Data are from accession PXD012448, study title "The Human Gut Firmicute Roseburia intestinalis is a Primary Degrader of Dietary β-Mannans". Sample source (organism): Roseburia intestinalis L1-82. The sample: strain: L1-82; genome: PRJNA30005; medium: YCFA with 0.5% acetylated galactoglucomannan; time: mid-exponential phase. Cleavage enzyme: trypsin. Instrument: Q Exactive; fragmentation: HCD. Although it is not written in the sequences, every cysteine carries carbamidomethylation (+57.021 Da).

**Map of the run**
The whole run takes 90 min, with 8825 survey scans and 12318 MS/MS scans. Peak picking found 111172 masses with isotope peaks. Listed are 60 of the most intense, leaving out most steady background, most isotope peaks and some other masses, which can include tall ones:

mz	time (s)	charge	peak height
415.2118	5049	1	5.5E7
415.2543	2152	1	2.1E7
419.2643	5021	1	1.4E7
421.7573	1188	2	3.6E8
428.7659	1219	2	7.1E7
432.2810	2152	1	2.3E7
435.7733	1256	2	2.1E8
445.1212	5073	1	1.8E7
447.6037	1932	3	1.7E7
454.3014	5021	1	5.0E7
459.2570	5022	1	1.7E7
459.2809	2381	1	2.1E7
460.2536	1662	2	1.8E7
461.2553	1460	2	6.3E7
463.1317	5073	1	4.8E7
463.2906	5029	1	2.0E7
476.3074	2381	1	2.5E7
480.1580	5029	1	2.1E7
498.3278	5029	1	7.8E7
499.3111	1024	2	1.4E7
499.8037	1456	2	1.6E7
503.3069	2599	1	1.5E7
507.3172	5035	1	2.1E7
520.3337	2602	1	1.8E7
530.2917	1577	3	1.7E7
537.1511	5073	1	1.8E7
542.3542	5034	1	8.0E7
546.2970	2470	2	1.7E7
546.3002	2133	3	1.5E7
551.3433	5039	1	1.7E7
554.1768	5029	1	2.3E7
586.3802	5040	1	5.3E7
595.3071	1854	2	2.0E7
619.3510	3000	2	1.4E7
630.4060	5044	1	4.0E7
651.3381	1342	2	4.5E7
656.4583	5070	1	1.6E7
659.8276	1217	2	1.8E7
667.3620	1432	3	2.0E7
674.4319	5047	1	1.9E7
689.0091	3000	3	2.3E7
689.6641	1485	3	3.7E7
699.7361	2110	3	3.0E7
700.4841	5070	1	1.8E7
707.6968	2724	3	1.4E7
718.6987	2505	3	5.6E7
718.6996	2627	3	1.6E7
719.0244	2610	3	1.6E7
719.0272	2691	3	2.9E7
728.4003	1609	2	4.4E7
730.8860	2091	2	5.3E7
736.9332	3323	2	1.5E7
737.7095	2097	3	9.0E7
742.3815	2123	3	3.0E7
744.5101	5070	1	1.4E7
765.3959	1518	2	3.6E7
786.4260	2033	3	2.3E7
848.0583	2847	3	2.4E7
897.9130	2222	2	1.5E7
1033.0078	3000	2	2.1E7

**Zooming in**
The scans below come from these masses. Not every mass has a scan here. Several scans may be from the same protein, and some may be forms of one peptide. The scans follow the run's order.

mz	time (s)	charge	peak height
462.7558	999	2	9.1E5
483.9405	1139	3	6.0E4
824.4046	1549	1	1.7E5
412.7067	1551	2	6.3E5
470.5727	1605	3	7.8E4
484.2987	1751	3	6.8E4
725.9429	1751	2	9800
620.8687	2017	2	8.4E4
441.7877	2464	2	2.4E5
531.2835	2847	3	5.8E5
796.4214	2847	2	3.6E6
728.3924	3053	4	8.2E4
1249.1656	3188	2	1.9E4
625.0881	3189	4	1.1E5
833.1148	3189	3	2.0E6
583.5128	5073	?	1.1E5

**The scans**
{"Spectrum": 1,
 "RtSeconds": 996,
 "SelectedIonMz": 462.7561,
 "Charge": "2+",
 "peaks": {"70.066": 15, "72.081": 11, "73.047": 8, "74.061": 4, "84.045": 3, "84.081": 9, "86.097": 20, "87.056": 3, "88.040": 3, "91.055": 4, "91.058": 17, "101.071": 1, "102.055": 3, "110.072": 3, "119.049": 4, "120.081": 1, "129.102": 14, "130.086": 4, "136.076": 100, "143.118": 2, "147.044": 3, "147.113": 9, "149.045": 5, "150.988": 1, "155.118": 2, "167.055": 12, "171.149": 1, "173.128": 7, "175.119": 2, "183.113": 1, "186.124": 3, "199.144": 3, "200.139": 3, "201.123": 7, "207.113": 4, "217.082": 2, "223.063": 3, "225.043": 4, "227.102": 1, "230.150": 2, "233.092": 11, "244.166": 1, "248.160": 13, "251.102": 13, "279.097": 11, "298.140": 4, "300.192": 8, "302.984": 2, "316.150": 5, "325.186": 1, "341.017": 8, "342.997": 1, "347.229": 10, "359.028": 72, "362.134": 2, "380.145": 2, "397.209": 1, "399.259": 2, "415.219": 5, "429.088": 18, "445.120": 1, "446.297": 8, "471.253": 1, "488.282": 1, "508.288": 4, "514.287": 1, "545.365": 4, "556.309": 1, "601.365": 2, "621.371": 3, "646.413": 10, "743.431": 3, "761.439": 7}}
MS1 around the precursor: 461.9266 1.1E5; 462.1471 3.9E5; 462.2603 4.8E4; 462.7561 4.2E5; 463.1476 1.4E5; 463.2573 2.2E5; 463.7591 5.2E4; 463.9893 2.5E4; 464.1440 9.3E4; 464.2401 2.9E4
Best match: YDTVVVTK
Confidence in the match: 99%
Annotated peaks: imm(V) at 72.08, imm(T) at 74.06, imm(K-NH3) at 84.08, imm(D) at 88.04, y1-H2O at 129.10, y1-NH3 at 130.09, imm(Y) at 136.08, y1 at 147.11, y2-H2O at 230.15, y2 at 248.16, a2 at 251.10, b2 at 279.10, DTV-H2O internal at 298.14, TVV internal at 300.19, DTV internal at 316.15, y3 at 347.23, b3-H2O at 362.13, b3 at 380.15, TVVV internal at 399.26, DTVV internal at 415.22, y4 at 446.30, y5 at 545.37, y6 at 646.41, y7-H2O at 743.43, y7 at 761.44

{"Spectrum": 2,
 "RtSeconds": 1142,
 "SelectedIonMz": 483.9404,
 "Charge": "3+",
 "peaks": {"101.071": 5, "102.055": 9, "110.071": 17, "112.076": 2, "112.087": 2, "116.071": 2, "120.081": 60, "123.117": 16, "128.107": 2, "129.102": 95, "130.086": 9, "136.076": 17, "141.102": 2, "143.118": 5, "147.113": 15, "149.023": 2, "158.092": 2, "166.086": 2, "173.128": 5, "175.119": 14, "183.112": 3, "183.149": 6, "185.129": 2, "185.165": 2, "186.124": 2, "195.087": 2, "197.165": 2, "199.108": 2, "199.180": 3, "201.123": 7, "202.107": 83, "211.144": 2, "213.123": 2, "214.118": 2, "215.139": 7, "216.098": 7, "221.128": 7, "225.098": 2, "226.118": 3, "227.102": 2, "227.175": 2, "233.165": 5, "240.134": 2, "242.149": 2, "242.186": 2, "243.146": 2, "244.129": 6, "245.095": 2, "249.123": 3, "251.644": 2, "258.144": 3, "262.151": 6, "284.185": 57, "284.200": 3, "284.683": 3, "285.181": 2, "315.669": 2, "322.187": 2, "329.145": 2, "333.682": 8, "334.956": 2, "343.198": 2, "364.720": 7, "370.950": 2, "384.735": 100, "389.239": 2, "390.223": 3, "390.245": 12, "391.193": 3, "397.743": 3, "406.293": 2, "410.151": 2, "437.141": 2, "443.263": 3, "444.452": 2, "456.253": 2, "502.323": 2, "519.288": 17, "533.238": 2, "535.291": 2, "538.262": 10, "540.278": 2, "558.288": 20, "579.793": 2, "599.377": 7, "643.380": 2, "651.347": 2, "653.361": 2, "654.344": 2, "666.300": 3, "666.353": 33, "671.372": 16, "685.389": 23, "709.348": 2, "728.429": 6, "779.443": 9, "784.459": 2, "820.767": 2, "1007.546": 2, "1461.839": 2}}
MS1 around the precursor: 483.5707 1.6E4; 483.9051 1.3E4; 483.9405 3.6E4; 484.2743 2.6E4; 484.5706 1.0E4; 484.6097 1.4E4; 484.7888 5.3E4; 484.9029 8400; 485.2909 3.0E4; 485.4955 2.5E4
Best match: KTNVDILFESRK
Confidence in the match: 99%
Annotated peaks: imm(E) at 102.06, imm(R-NH3) at 112.09, imm(F) at 120.08, y1-H2O at 129.10, y1-NH3 at 130.09, y1 at 147.11, b2-NH3 at 213.12, NVD internal at 329.15, y5(2+) at 333.68, y6(2+) at 390.22, y3 at 390.25, b4 at 443.26, y4 at 519.29, b5-H2O at 540.28, b5 at 558.29, a6 at 643.38, b6-H2O at 653.36, b6-NH3 at 654.34, y5 at 666.35, b6 at 671.37, y6 at 779.44, b7 at 784.46, y8 at 1007.55

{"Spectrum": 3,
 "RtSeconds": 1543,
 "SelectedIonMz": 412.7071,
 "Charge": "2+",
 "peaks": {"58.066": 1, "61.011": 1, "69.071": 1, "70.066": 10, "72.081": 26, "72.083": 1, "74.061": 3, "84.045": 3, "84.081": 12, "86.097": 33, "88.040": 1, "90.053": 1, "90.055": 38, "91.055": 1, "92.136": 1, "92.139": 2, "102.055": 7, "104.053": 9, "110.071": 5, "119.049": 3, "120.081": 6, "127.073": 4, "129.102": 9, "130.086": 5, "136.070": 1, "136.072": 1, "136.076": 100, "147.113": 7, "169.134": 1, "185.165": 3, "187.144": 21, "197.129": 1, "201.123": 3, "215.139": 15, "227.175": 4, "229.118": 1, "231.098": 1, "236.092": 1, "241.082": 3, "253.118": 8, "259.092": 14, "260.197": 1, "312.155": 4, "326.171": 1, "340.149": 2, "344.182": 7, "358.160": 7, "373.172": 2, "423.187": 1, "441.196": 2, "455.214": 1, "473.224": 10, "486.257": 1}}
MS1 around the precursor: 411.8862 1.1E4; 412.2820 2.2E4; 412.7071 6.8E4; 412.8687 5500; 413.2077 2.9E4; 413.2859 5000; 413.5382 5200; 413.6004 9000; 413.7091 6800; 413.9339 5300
Best match: TIEEVYA
Confidence in the match: 95%
Annotated peaks: imm(V) at 72.08, a1 at 74.06, imm(E-H2O) at 84.05, imm(L/I) at 86.10, y1 at 90.06, imm(E) at 102.06, imm(Y) at 136.08, a2 at 187.14, b2-H2O at 197.13, EV-CO internal at 201.12, b2 at 215.14, EV internal at 229.12, EE-CO internal at 231.10, EE-H2O internal at 241.08, y2 at 253.12, EE internal at 259.09, b3-H2O at 326.17, EEV-H2O internal at 340.15, b3 at 344.18, EEV internal at 358.16, b4-H2O at 455.21, b4 at 473.22

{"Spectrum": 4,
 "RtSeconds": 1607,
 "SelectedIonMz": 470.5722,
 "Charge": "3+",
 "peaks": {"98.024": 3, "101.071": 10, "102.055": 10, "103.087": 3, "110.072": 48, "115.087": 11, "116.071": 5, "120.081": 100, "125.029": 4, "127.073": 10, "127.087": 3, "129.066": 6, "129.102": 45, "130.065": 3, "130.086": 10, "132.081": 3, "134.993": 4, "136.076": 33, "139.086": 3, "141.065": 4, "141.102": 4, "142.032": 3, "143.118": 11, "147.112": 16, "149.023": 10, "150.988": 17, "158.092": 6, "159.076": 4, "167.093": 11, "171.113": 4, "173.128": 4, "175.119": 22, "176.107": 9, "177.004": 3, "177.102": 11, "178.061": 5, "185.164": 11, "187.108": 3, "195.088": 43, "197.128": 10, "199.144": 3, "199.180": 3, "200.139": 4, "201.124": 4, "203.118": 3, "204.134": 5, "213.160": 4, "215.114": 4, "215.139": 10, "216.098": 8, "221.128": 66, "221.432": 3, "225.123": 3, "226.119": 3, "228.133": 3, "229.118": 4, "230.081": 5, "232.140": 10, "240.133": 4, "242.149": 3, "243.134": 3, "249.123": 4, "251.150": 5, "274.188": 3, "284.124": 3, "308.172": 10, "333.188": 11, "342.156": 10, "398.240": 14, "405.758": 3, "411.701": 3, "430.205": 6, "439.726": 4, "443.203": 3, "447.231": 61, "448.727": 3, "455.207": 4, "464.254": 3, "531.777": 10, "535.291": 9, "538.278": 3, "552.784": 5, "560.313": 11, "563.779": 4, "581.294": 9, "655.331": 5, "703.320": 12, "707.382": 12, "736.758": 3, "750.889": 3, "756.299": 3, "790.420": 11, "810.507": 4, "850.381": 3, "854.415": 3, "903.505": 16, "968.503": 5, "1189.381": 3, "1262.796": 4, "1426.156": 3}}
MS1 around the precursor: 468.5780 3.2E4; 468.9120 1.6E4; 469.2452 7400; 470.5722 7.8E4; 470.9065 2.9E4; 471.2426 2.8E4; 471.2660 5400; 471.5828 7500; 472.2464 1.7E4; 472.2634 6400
Best match: TFGHLM(+15.99)FINTGR
Confidence in the match: 99%
Annotated peaks: imm(H) at 110.07, imm(F) at 120.08, TG-H2O internal at 141.07, y1-NH3 at 158.09, TG internal at 159.08, GH-CO internal at 167.09, y1 at 175.12, GH internal at 195.09, IN-CO internal at 200.14, y2-NH3 at 215.11, NT internal at 216.10, a2 at 221.13, IN internal at 228.13, y2 at 232.14, b2 at 249.12, HL internal at 251.15, GHL internal at 308.17, y3 at 333.19, FGH internal at 342.16, y4-NH3 at 430.21, b4 at 443.20, y4 at 447.23, GHLM(+15.99) internal at 455.21, b5-H2O at 538.28, y9(2+) at 552.78, y5 at 560.31, y10(2+) at 581.29, b6 at 703.32, y6 at 707.38, y7-CH4SO at 790.42, y7 at 854.42, y8-CH4SO at 903.51

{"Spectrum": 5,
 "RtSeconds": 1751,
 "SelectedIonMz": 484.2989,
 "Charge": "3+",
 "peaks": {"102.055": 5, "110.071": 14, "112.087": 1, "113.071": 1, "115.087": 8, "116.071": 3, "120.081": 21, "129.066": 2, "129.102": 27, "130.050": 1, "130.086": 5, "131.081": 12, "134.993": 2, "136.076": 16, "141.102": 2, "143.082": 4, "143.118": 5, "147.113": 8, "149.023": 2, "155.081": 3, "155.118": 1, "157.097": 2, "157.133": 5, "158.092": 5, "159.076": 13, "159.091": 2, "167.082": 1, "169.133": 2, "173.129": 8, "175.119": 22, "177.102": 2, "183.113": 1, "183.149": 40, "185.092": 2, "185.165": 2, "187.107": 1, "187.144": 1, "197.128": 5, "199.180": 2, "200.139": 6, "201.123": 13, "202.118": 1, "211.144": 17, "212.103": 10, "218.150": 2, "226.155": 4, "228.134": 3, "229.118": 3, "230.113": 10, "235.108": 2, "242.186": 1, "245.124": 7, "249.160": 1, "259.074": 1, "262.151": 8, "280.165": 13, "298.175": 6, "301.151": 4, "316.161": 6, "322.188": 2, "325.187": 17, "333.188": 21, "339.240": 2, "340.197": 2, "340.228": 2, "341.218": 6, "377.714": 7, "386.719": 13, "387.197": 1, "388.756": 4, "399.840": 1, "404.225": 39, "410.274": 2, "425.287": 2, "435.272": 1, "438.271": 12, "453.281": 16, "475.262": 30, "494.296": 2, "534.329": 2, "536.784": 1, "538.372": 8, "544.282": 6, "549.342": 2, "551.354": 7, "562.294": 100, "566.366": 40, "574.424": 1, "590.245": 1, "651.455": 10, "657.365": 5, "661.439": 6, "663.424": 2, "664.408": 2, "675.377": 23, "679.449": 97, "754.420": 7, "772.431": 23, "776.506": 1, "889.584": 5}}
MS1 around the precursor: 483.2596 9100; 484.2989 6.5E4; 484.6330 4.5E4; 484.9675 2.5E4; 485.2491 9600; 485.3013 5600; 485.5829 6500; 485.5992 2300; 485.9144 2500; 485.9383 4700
Best match: KPNILIPLSAAASR
Confidence in the match: 99%
Annotated peaks: imm(R-NH3) at 112.09, AA-CO internal at 115.09, SA-CO internal at 131.08, AA internal at 143.08, y1-NH3 at 158.09, SA internal at 159.08, LS-CO internal at 173.13, y1 at 175.12, LS-H2O internal at 183.11, IP-CO internal at 183.15, NI-CO internal at 200.14, LS internal at 201.12, IP internal at 211.14, PN internal at 212.10, b2 at 226.16, NI internal at 228.13, SAA internal at 230.11, y2-NH3 at 245.12, y2 at 262.15, PLS-H2O internal at 280.17, PLS internal at 298.18, SAAA internal at 301.15, y3-NH3 at 316.16, b3-H2O at 322.19, PNI internal at 325.19, y3 at 333.19, b3 at 340.20, b6(2+) at 340.23, NIL internal at 341.22, y8-H2O(2+) at 377.71, y8(2+) at 386.72, y4-NH3 at 387.20, b7(2+) at 388.76, y4 at 404.23, a4 at 425.29, b4-H2O at 435.27, PNIL internal at 438.27, b4 at 453.28, y5 at 475.26, a5 at 538.37, y6-H2O at 544.28, b5-NH3 at 549.34, PNILI internal at 551.35, y6 at 562.29, b5 at 566.37, a6 at 651.46, y7-H2O at 657.37, b6-H2O at 661.44, y7 at 675.38, b6 at 679.45, y8-H2O at 754.42, y8 at 772.43, b7 at 776.51, b8 at 889.58

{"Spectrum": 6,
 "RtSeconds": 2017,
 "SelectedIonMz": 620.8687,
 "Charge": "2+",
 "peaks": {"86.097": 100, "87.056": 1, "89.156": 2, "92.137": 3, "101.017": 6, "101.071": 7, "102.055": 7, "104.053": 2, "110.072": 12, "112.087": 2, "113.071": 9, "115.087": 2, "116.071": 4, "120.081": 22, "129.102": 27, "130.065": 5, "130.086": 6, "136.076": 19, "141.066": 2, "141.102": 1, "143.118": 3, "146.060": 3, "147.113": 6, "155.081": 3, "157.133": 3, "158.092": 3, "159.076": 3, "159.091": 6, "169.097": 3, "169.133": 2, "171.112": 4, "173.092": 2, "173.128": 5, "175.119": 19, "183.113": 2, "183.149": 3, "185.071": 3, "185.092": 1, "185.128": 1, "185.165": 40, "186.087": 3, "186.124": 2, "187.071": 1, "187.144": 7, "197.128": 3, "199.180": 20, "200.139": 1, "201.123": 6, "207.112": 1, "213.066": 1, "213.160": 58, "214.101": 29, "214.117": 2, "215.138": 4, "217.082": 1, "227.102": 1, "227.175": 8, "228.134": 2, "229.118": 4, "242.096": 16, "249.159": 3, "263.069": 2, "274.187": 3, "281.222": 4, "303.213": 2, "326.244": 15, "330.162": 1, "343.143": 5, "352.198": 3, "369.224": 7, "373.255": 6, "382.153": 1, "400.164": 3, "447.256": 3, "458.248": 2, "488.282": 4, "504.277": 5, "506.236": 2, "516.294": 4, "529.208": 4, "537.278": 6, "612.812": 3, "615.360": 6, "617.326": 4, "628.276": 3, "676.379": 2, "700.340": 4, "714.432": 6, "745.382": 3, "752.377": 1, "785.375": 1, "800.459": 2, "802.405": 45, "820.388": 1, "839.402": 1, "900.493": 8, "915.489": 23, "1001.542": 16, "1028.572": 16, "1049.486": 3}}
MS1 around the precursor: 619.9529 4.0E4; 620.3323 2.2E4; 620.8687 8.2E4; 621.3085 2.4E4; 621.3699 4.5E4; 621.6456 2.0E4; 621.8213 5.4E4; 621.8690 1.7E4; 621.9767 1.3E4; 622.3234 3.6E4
Best match: VLLIGQEDVVR
Confidence in the match: 99%
Annotated peaks: imm(L/I) at 86.10, imm(Q) at 101.07, imm(E) at 102.06, imm(R-NH3) at 112.09, IG-CO internal at 143.12, y1-NH3 at 158.09, IG internal at 171.11, y1 at 175.12, a2 at 185.17, GQ internal at 186.09, LL-CO internal at 199.18, b2 at 213.16, LL internal at 227.18, y2 at 274.19, b3 at 326.24, y3 at 373.26, y8(2+) at 458.25, y4 at 488.28, y5 at 617.33, y6 at 745.38, y7-NH3 at 785.38, y7 at 802.41, y8 at 915.49, y9 at 1028.57

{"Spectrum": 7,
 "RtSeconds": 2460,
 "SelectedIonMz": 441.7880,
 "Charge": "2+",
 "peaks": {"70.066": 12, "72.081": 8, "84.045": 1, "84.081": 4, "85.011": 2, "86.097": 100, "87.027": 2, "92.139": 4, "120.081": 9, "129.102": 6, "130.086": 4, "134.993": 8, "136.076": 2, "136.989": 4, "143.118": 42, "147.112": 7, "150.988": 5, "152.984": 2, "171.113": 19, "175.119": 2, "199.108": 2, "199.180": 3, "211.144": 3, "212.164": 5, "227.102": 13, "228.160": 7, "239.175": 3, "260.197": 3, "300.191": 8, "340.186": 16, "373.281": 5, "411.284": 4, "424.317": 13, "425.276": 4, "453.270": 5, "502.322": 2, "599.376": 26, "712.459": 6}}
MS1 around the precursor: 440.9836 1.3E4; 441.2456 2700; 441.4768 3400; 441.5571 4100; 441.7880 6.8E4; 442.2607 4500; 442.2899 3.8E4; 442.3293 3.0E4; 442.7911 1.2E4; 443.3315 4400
Best match: GLLPELLK
Confidence in the match: 99%
Annotated peaks: imm(P) at 70.07, imm(E-H2O) at 84.05, imm(K-NH3) at 84.08, imm(L/I) at 86.10, y1-H2O at 129.10, y1-NH3 at 130.09, a2 at 143.12, y1 at 147.11, b2 at 171.11, PE-CO internal at 199.11, LP internal at 211.14, PE internal at 227.10, y2 at 260.20, y5(2+) at 300.19, LPE internal at 340.19, y3 at 373.28, LLPE internal at 453.27, y4 at 502.32, y5 at 599.38, y6 at 712.46

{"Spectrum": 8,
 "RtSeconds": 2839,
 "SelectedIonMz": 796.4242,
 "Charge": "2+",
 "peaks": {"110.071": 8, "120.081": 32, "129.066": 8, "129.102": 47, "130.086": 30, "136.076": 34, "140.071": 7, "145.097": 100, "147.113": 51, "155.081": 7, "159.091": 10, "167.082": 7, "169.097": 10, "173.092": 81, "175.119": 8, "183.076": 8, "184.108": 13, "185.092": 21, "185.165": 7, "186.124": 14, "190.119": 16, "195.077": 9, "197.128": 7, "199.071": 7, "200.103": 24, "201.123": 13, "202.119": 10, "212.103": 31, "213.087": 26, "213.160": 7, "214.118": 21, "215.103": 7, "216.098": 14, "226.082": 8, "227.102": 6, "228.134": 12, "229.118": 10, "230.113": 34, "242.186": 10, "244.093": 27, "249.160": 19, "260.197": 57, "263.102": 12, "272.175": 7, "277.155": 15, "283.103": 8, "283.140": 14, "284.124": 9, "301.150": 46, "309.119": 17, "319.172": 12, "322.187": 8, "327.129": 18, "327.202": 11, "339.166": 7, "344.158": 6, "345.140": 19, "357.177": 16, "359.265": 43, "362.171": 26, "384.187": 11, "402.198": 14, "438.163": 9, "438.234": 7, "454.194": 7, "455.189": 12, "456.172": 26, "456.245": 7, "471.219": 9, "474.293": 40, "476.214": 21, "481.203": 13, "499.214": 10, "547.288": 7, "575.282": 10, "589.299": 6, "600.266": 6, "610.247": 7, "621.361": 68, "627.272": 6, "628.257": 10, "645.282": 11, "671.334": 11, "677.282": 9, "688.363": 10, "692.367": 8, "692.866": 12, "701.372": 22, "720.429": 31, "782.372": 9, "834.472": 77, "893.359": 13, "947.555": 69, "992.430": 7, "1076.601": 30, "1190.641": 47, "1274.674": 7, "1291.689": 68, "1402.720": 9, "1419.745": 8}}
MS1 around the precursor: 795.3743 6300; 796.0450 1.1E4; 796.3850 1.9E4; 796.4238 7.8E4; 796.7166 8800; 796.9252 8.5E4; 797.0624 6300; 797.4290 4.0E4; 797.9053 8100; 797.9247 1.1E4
Best match: TAQTNELNVFDVLK
Confidence in the match: 99%
Annotated peaks: imm(F) at 120.08, y1-H2O at 129.10, y1-NH3 at 130.09, a2 at 145.10, y1 at 147.11, b2-H2O at 155.08, b2 at 173.09, VL-CO internal at 185.17, NV-CO internal at 186.12, AQ internal at 200.10, QT-CO internal at 202.12, QT-H2O internal at 212.10, VL internal at 213.16, NV internal at 214.12, DV internal at 215.10, TN internal at 216.10, NE-H2O internal at 226.08, LN internal at 228.13, QT internal at 230.11, y2-H2O at 242.19, NE internal at 244.09, y2 at 260.20, FD internal at 263.10, b3-H2O at 283.14, b3-NH3 at 284.12, b3 at 301.15, TNE-H2O internal at 327.13, LNV internal at 327.20, NEL-H2O internal at 339.17, QTN internal at 344.16, TNE internal at 345.14, NEL internal at 357.18, y3 at 359.27, VFD internal at 362.17, b4-H2O at 384.19, b4 at 402.20, ELNV internal at 456.25, NELN internal at 471.22, y4 at 474.29, NVFD internal at 476.21, b5-NH3 at 499.21, y5 at 621.36, b6-H2O at 627.27, b6-NH3 at 628.26, b6 at 645.28, y12-H2O(2+) at 701.37, y6 at 720.43, y7 at 834.47, y8 at 947.56, y9 at 1076.60, y10 at 1190.64, y11 at 1291.69, y12-NH3 at 1402.72, y12 at 1419.75

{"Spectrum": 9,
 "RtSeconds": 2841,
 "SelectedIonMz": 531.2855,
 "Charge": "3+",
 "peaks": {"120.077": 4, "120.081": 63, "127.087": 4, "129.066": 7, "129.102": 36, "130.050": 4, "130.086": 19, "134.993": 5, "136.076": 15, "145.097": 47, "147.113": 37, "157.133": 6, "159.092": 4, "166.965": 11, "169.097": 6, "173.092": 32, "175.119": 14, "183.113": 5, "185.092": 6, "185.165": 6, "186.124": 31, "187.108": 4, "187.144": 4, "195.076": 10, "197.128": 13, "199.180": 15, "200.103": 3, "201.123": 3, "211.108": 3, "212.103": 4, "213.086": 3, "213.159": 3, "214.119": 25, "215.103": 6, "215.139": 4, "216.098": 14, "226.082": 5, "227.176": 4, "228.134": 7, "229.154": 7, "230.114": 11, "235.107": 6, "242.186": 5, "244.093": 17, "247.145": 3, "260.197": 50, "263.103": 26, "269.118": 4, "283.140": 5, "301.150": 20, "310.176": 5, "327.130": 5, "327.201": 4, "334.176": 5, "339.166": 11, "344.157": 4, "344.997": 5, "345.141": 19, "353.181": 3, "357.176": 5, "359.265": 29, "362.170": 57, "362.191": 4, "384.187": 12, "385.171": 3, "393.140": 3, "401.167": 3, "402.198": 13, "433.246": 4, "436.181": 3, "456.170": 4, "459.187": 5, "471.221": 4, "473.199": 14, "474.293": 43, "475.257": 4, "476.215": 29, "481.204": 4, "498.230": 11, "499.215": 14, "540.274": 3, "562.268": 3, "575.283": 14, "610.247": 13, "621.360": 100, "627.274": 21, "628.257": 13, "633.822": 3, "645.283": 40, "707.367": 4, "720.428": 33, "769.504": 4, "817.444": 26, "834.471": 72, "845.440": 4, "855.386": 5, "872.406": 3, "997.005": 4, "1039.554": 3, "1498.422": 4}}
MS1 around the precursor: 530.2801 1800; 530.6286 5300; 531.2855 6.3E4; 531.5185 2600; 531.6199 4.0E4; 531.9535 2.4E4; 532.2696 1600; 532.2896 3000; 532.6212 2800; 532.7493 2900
Same neutral mass as scan 8, in a different charge state and at about the same time. The peaks in common include that scan's b6, y1, y2, y3, y4, y5, y6 and y7.
Best match: TAQTNELNVFDVLK
Confidence in the match: 99%
Annotated peaks: imm(F) at 120.08, y1-H2O at 129.10, y1-NH3 at 130.09, a2 at 145.10, y1 at 147.11, b2 at 173.09, VL-CO internal at 185.17, NV-CO internal at 186.12, DV-CO internal at 187.11, AQ internal at 200.10, QT-H2O internal at 212.10, VL internal at 213.16, NV internal at 214.12, DV internal at 215.10, TN internal at 216.10, NE-H2O internal at 226.08, LN internal at 228.13, QT internal at 230.11, FD-CO internal at 235.11, y2-H2O at 242.19, NE internal at 244.09, VF internal at 247.15, y2 at 260.20, FD internal at 263.10, b3-H2O at 283.14, b3 at 301.15, TNE-H2O internal at 327.13, LNV internal at 327.20, NEL-H2O internal at 339.17, QTN internal at 344.16, TNE internal at 345.14, NEL internal at 357.18, y3 at 359.27, VFD internal at 362.17, b4-H2O at 384.19, b4-NH3 at 385.17, b4 at 402.20, NELN internal at 471.22, QTNE internal at 473.20, y4 at 474.29, FDVL internal at 475.26, NVFD internal at 476.22, b5-H2O at 498.23, b5-NH3 at 499.22, y5 at 621.36, b6-H2O at 627.27, b6-NH3 at 628.26, b6 at 645.28, y6 at 720.43, y7-NH3 at 817.44, y7 at 834.47, b8-NH3 at 855.39, b8 at 872.41

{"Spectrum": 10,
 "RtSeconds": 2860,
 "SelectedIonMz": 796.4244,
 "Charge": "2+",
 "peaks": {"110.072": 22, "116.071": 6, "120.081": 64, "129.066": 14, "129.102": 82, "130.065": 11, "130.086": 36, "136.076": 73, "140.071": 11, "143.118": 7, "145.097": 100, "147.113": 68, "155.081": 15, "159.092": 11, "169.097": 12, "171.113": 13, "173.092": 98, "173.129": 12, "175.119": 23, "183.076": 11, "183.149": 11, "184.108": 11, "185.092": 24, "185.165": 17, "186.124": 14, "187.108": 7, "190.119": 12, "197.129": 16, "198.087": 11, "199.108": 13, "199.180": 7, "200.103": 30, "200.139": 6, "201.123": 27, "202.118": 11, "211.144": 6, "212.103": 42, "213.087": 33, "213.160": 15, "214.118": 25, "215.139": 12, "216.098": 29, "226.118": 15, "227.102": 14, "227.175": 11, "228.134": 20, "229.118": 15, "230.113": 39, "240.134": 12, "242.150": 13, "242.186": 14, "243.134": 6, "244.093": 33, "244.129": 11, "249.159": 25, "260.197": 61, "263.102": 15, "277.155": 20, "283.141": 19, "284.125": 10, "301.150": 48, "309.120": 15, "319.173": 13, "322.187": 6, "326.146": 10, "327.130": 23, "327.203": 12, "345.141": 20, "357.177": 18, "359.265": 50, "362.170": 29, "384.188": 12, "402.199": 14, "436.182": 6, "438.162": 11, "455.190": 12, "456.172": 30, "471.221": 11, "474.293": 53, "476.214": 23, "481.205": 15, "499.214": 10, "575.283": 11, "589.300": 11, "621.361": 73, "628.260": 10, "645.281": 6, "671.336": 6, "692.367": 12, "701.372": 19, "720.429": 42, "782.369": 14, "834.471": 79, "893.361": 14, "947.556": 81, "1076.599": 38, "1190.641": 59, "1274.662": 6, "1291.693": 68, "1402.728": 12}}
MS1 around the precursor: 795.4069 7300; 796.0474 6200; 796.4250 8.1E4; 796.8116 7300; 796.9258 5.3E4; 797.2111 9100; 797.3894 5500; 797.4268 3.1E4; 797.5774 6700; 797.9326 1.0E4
The same precursor as scan 8 and at about the same time. The peaks in common include that scan's y4, y5, y6, y7, y8, y9, y10 and y11.
Best match: TAQTNELNVFDVLK
Confidence in the match: 99%
Annotated peaks: imm(F) at 120.08, y1-H2O at 129.10, y1-NH3 at 130.09, a2 at 145.10, y1 at 147.11, b2-H2O at 155.08, b2 at 173.09, VL-CO internal at 185.17, NV-CO internal at 186.12, TN-H2O internal at 198.09, AQ internal at 200.10, LN-CO internal at 200.14, QT-CO internal at 202.12, QT-H2O internal at 212.10, VL internal at 213.16, NV internal at 214.12, EL-CO internal at 215.14, TN internal at 216.10, LN internal at 228.13, QT internal at 230.11, y2-H2O at 242.19, EL internal at 243.13, NE internal at 244.09, y2 at 260.20, FD internal at 263.10, b3-H2O at 283.14, b3-NH3 at 284.13, b3 at 301.15, TNE-H2O internal at 327.13, LNV internal at 327.20, TNE internal at 345.14, NEL internal at 357.18, y3 at 359.27, VFD internal at 362.17, b4-H2O at 384.19, b4 at 402.20, NELN internal at 471.22, y4 at 474.29, NVFD internal at 476.21, b5-NH3 at 499.21, y5 at 621.36, b6-NH3 at 628.26, b6 at 645.28, y12-H2O(2+) at 701.37, y6 at 720.43, y7 at 834.47, y8 at 947.56, y9 at 1076.60, y10 at 1190.64, y11-NH3 at 1274.66, y11 at 1291.69, y12-NH3 at 1402.73

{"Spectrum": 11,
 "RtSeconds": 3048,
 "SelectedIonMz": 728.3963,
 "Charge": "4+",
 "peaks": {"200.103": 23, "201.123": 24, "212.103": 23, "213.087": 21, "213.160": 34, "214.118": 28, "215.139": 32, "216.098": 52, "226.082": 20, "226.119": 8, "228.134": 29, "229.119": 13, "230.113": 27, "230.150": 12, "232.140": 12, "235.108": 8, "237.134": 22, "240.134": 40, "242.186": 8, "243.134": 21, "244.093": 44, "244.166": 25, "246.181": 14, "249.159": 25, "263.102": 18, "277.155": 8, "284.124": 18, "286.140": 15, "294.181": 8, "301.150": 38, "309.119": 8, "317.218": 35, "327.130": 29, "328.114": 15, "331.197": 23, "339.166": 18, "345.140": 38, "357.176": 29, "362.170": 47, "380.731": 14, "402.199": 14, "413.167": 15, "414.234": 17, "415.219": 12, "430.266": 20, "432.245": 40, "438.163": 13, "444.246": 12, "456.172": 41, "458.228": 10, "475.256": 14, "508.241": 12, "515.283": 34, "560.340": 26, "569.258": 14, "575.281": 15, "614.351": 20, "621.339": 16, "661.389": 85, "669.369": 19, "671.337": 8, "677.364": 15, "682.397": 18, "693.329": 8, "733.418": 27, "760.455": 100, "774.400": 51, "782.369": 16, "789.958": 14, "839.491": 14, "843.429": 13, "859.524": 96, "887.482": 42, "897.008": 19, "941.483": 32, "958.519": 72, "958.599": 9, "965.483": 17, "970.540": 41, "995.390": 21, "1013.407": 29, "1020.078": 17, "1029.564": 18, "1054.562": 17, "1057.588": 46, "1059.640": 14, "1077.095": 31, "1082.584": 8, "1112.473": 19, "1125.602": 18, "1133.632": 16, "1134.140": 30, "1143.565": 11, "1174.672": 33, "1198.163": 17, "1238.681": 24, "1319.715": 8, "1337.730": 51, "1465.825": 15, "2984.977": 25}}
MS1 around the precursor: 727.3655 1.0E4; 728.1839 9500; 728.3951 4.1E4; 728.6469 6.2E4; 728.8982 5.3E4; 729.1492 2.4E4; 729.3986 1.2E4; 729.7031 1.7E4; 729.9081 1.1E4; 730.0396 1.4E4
Against scan 9, this peptide measures about 1318.72 Da heavier. Shared peaks include scan 9's b3 and b4. Moved by the same mass: scan 9's y1 to 1465.83 (y13 here).
Best match: TAQTNELNVFDVLKYDTVVVTKDAVK
Confidence in the match: 90%
Could also be: TQATNELNVFDVLKYDTVVVTKDAVK, probability 10%
Annotated peaks, assuming the first: y2 at 246.18, b3-NH3 at 284.12, DAV internal at 286.14, b3 at 301.15, y3 at 317.22, TNE-H2O internal at 327.13, y6(2+) at 331.20, NEL-H2O internal at 339.17, TNE internal at 345.14, NEL internal at 357.18, VFD internal at 362.17, y7(2+) at 380.73, b4 at 402.20, y4-H2O at 414.23, y4-NH3 at 415.22, y8(2+) at 430.27, y4 at 432.25, VTKD internal at 444.25, FDVL internal at 475.26, KYDT internal at 508.24, y5 at 560.34, y6 at 661.39, y12(2+) at 669.37, y13(2+) at 733.42, y7 at 760.46, y14(2+) at 789.96, y15(2+) at 839.49, y8 at 859.52, y16(2+) at 897.01, y9 at 958.60, y17(2+) at 970.54, y18(2+) at 1020.08, y10 at 1059.64, y19(2+) at 1077.10, y20(2+) at 1133.63, y20(2+)+i at 1134.14, y11 at 1174.67, y21(2+) at 1198.16, y12-H2O at 1319.72, y12 at 1337.73, y13 at 1465.83

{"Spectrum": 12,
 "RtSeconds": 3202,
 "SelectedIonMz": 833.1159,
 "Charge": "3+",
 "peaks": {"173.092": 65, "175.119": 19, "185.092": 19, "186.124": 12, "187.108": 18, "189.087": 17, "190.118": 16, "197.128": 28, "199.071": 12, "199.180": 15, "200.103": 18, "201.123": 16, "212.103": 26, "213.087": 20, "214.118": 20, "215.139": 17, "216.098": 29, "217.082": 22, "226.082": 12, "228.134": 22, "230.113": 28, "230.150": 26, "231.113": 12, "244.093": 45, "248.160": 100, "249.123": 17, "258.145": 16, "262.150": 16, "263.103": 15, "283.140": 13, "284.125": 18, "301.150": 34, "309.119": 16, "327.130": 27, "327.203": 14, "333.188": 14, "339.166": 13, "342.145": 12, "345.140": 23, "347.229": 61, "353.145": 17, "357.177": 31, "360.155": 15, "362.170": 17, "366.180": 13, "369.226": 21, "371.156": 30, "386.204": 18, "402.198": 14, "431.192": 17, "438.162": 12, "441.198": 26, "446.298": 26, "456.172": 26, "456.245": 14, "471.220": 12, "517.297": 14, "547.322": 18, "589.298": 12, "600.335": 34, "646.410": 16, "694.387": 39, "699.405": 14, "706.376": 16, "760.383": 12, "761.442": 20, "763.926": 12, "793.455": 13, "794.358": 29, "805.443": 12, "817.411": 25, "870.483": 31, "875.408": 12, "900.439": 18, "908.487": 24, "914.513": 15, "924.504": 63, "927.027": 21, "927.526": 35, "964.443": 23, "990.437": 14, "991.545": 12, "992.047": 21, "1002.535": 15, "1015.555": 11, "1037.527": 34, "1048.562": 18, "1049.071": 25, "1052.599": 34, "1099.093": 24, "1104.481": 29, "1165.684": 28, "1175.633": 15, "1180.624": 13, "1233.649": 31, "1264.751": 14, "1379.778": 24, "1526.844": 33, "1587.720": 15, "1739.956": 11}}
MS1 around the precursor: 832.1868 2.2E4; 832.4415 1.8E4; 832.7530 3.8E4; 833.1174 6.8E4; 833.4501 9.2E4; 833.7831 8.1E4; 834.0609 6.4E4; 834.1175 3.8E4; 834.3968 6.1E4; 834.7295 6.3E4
Relative to scan 11, this peptide measures about 413.23 Da lighter. Recurring here: that scan's b3 and b4. Shifted by that mass: scan 11's y6 to 248.16 (y2 here), y7 to 347.23 (y3 here), y8 to 446.30 (y4 here), y10 to 646.41 (y6 here), y11 to 761.44 (y7 here).
Best match: TAQTNELNVFDVLKYDTVVVTK
Confidence in the match: 99%
Annotated peaks: b2 at 173.09, y4-NH3(2+) at 215.14, y2-H2O at 230.15, y2 at 248.16, b3-H2O at 283.14, b3-NH3 at 284.13, b3 at 301.15, TNE-H2O internal at 327.13, LNV internal at 327.20, NEL-H2O internal at 339.17, TNE internal at 345.14, y3 at 347.23, NEL internal at 357.18, VFD internal at 362.17, b4 at 402.20, y4 at 446.30, ELNV internal at 456.25, NELN internal at 471.22, y6 at 646.41, y7 at 761.44, y13(2+) at 763.93, y15(2+) at 870.48, y8 at 924.50, y16(2+) at 927.03, y16(2+)+i at 927.53, y17(2+) at 991.55, y17(2+)+i at 992.05, y18(2+) at 1048.56, y18(2+)+i at 1049.07, y9 at 1052.60, y19(2+) at 1099.09, y10 at 1165.68, y11 at 1264.75, y12 at 1379.78, y13 at 1526.84, y15 at 1739.96

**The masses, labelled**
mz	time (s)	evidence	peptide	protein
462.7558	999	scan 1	YDTVVVTK	rplD
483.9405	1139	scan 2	KTNVDILFESRK	Bifunctional phosphatase/peptidyl-prolyl cis-trans isomerase (C7G600)
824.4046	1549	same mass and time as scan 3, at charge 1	TIEEVYA	rplD
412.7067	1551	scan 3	TIEEVYA	rplD
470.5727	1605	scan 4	TFGHLM(+15.99)FINTGR	Bifunctional phosphatase/peptidyl-prolyl cis-trans isomerase (C7G600)
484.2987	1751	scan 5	KPNILIPLSAAASR	murG
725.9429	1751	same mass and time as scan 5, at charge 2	KPNILIPLSAAASR	murG
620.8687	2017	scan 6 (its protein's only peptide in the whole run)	VLLIGQEDVVR	plsX (rests on one peptide)
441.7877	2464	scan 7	GLLPELLK	murG
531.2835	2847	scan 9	TAQTNELNVFDVLK	rplD
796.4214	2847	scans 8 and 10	TAQTNELNVFDVLK	rplD
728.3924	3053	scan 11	TAQTNELNVFDVLKYDTVVVTKDAVK	rplD
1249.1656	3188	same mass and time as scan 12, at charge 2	TAQTNELNVFDVLKYDTVVVTK	rplD
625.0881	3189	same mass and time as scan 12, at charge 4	TAQTNELNVFDVLKYDTVVVTK	rplD
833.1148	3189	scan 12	TAQTNELNVFDVLKYDTVVVTK	rplD
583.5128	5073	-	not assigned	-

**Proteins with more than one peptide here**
- Scans 1, 3, 8, 9, 10, 11 and 12: 5 peptides of Large ribosomal subunit protein uL4 (rplD, C7GD04). These scans cover residues 174-206 of its 206 residues.
- Scans 2 and 4: 2 peptides of Bifunctional phosphatase/peptidyl-prolyl cis-trans isomerase (RIL182_01165, C7G600). These scans cover residues 34-45 and 96-107 of its 266 residues.
- Scans 5 and 7: 2 peptides of UDP-N-acetylglucosamine--N-acetylmuramyl-(pentapeptide) pyrophosphoryl-undecaprenol N-acetylglucosamine transferase (murG, C7G5S0). These scans cover residues 215-222 and 282-295 of its 364 residues.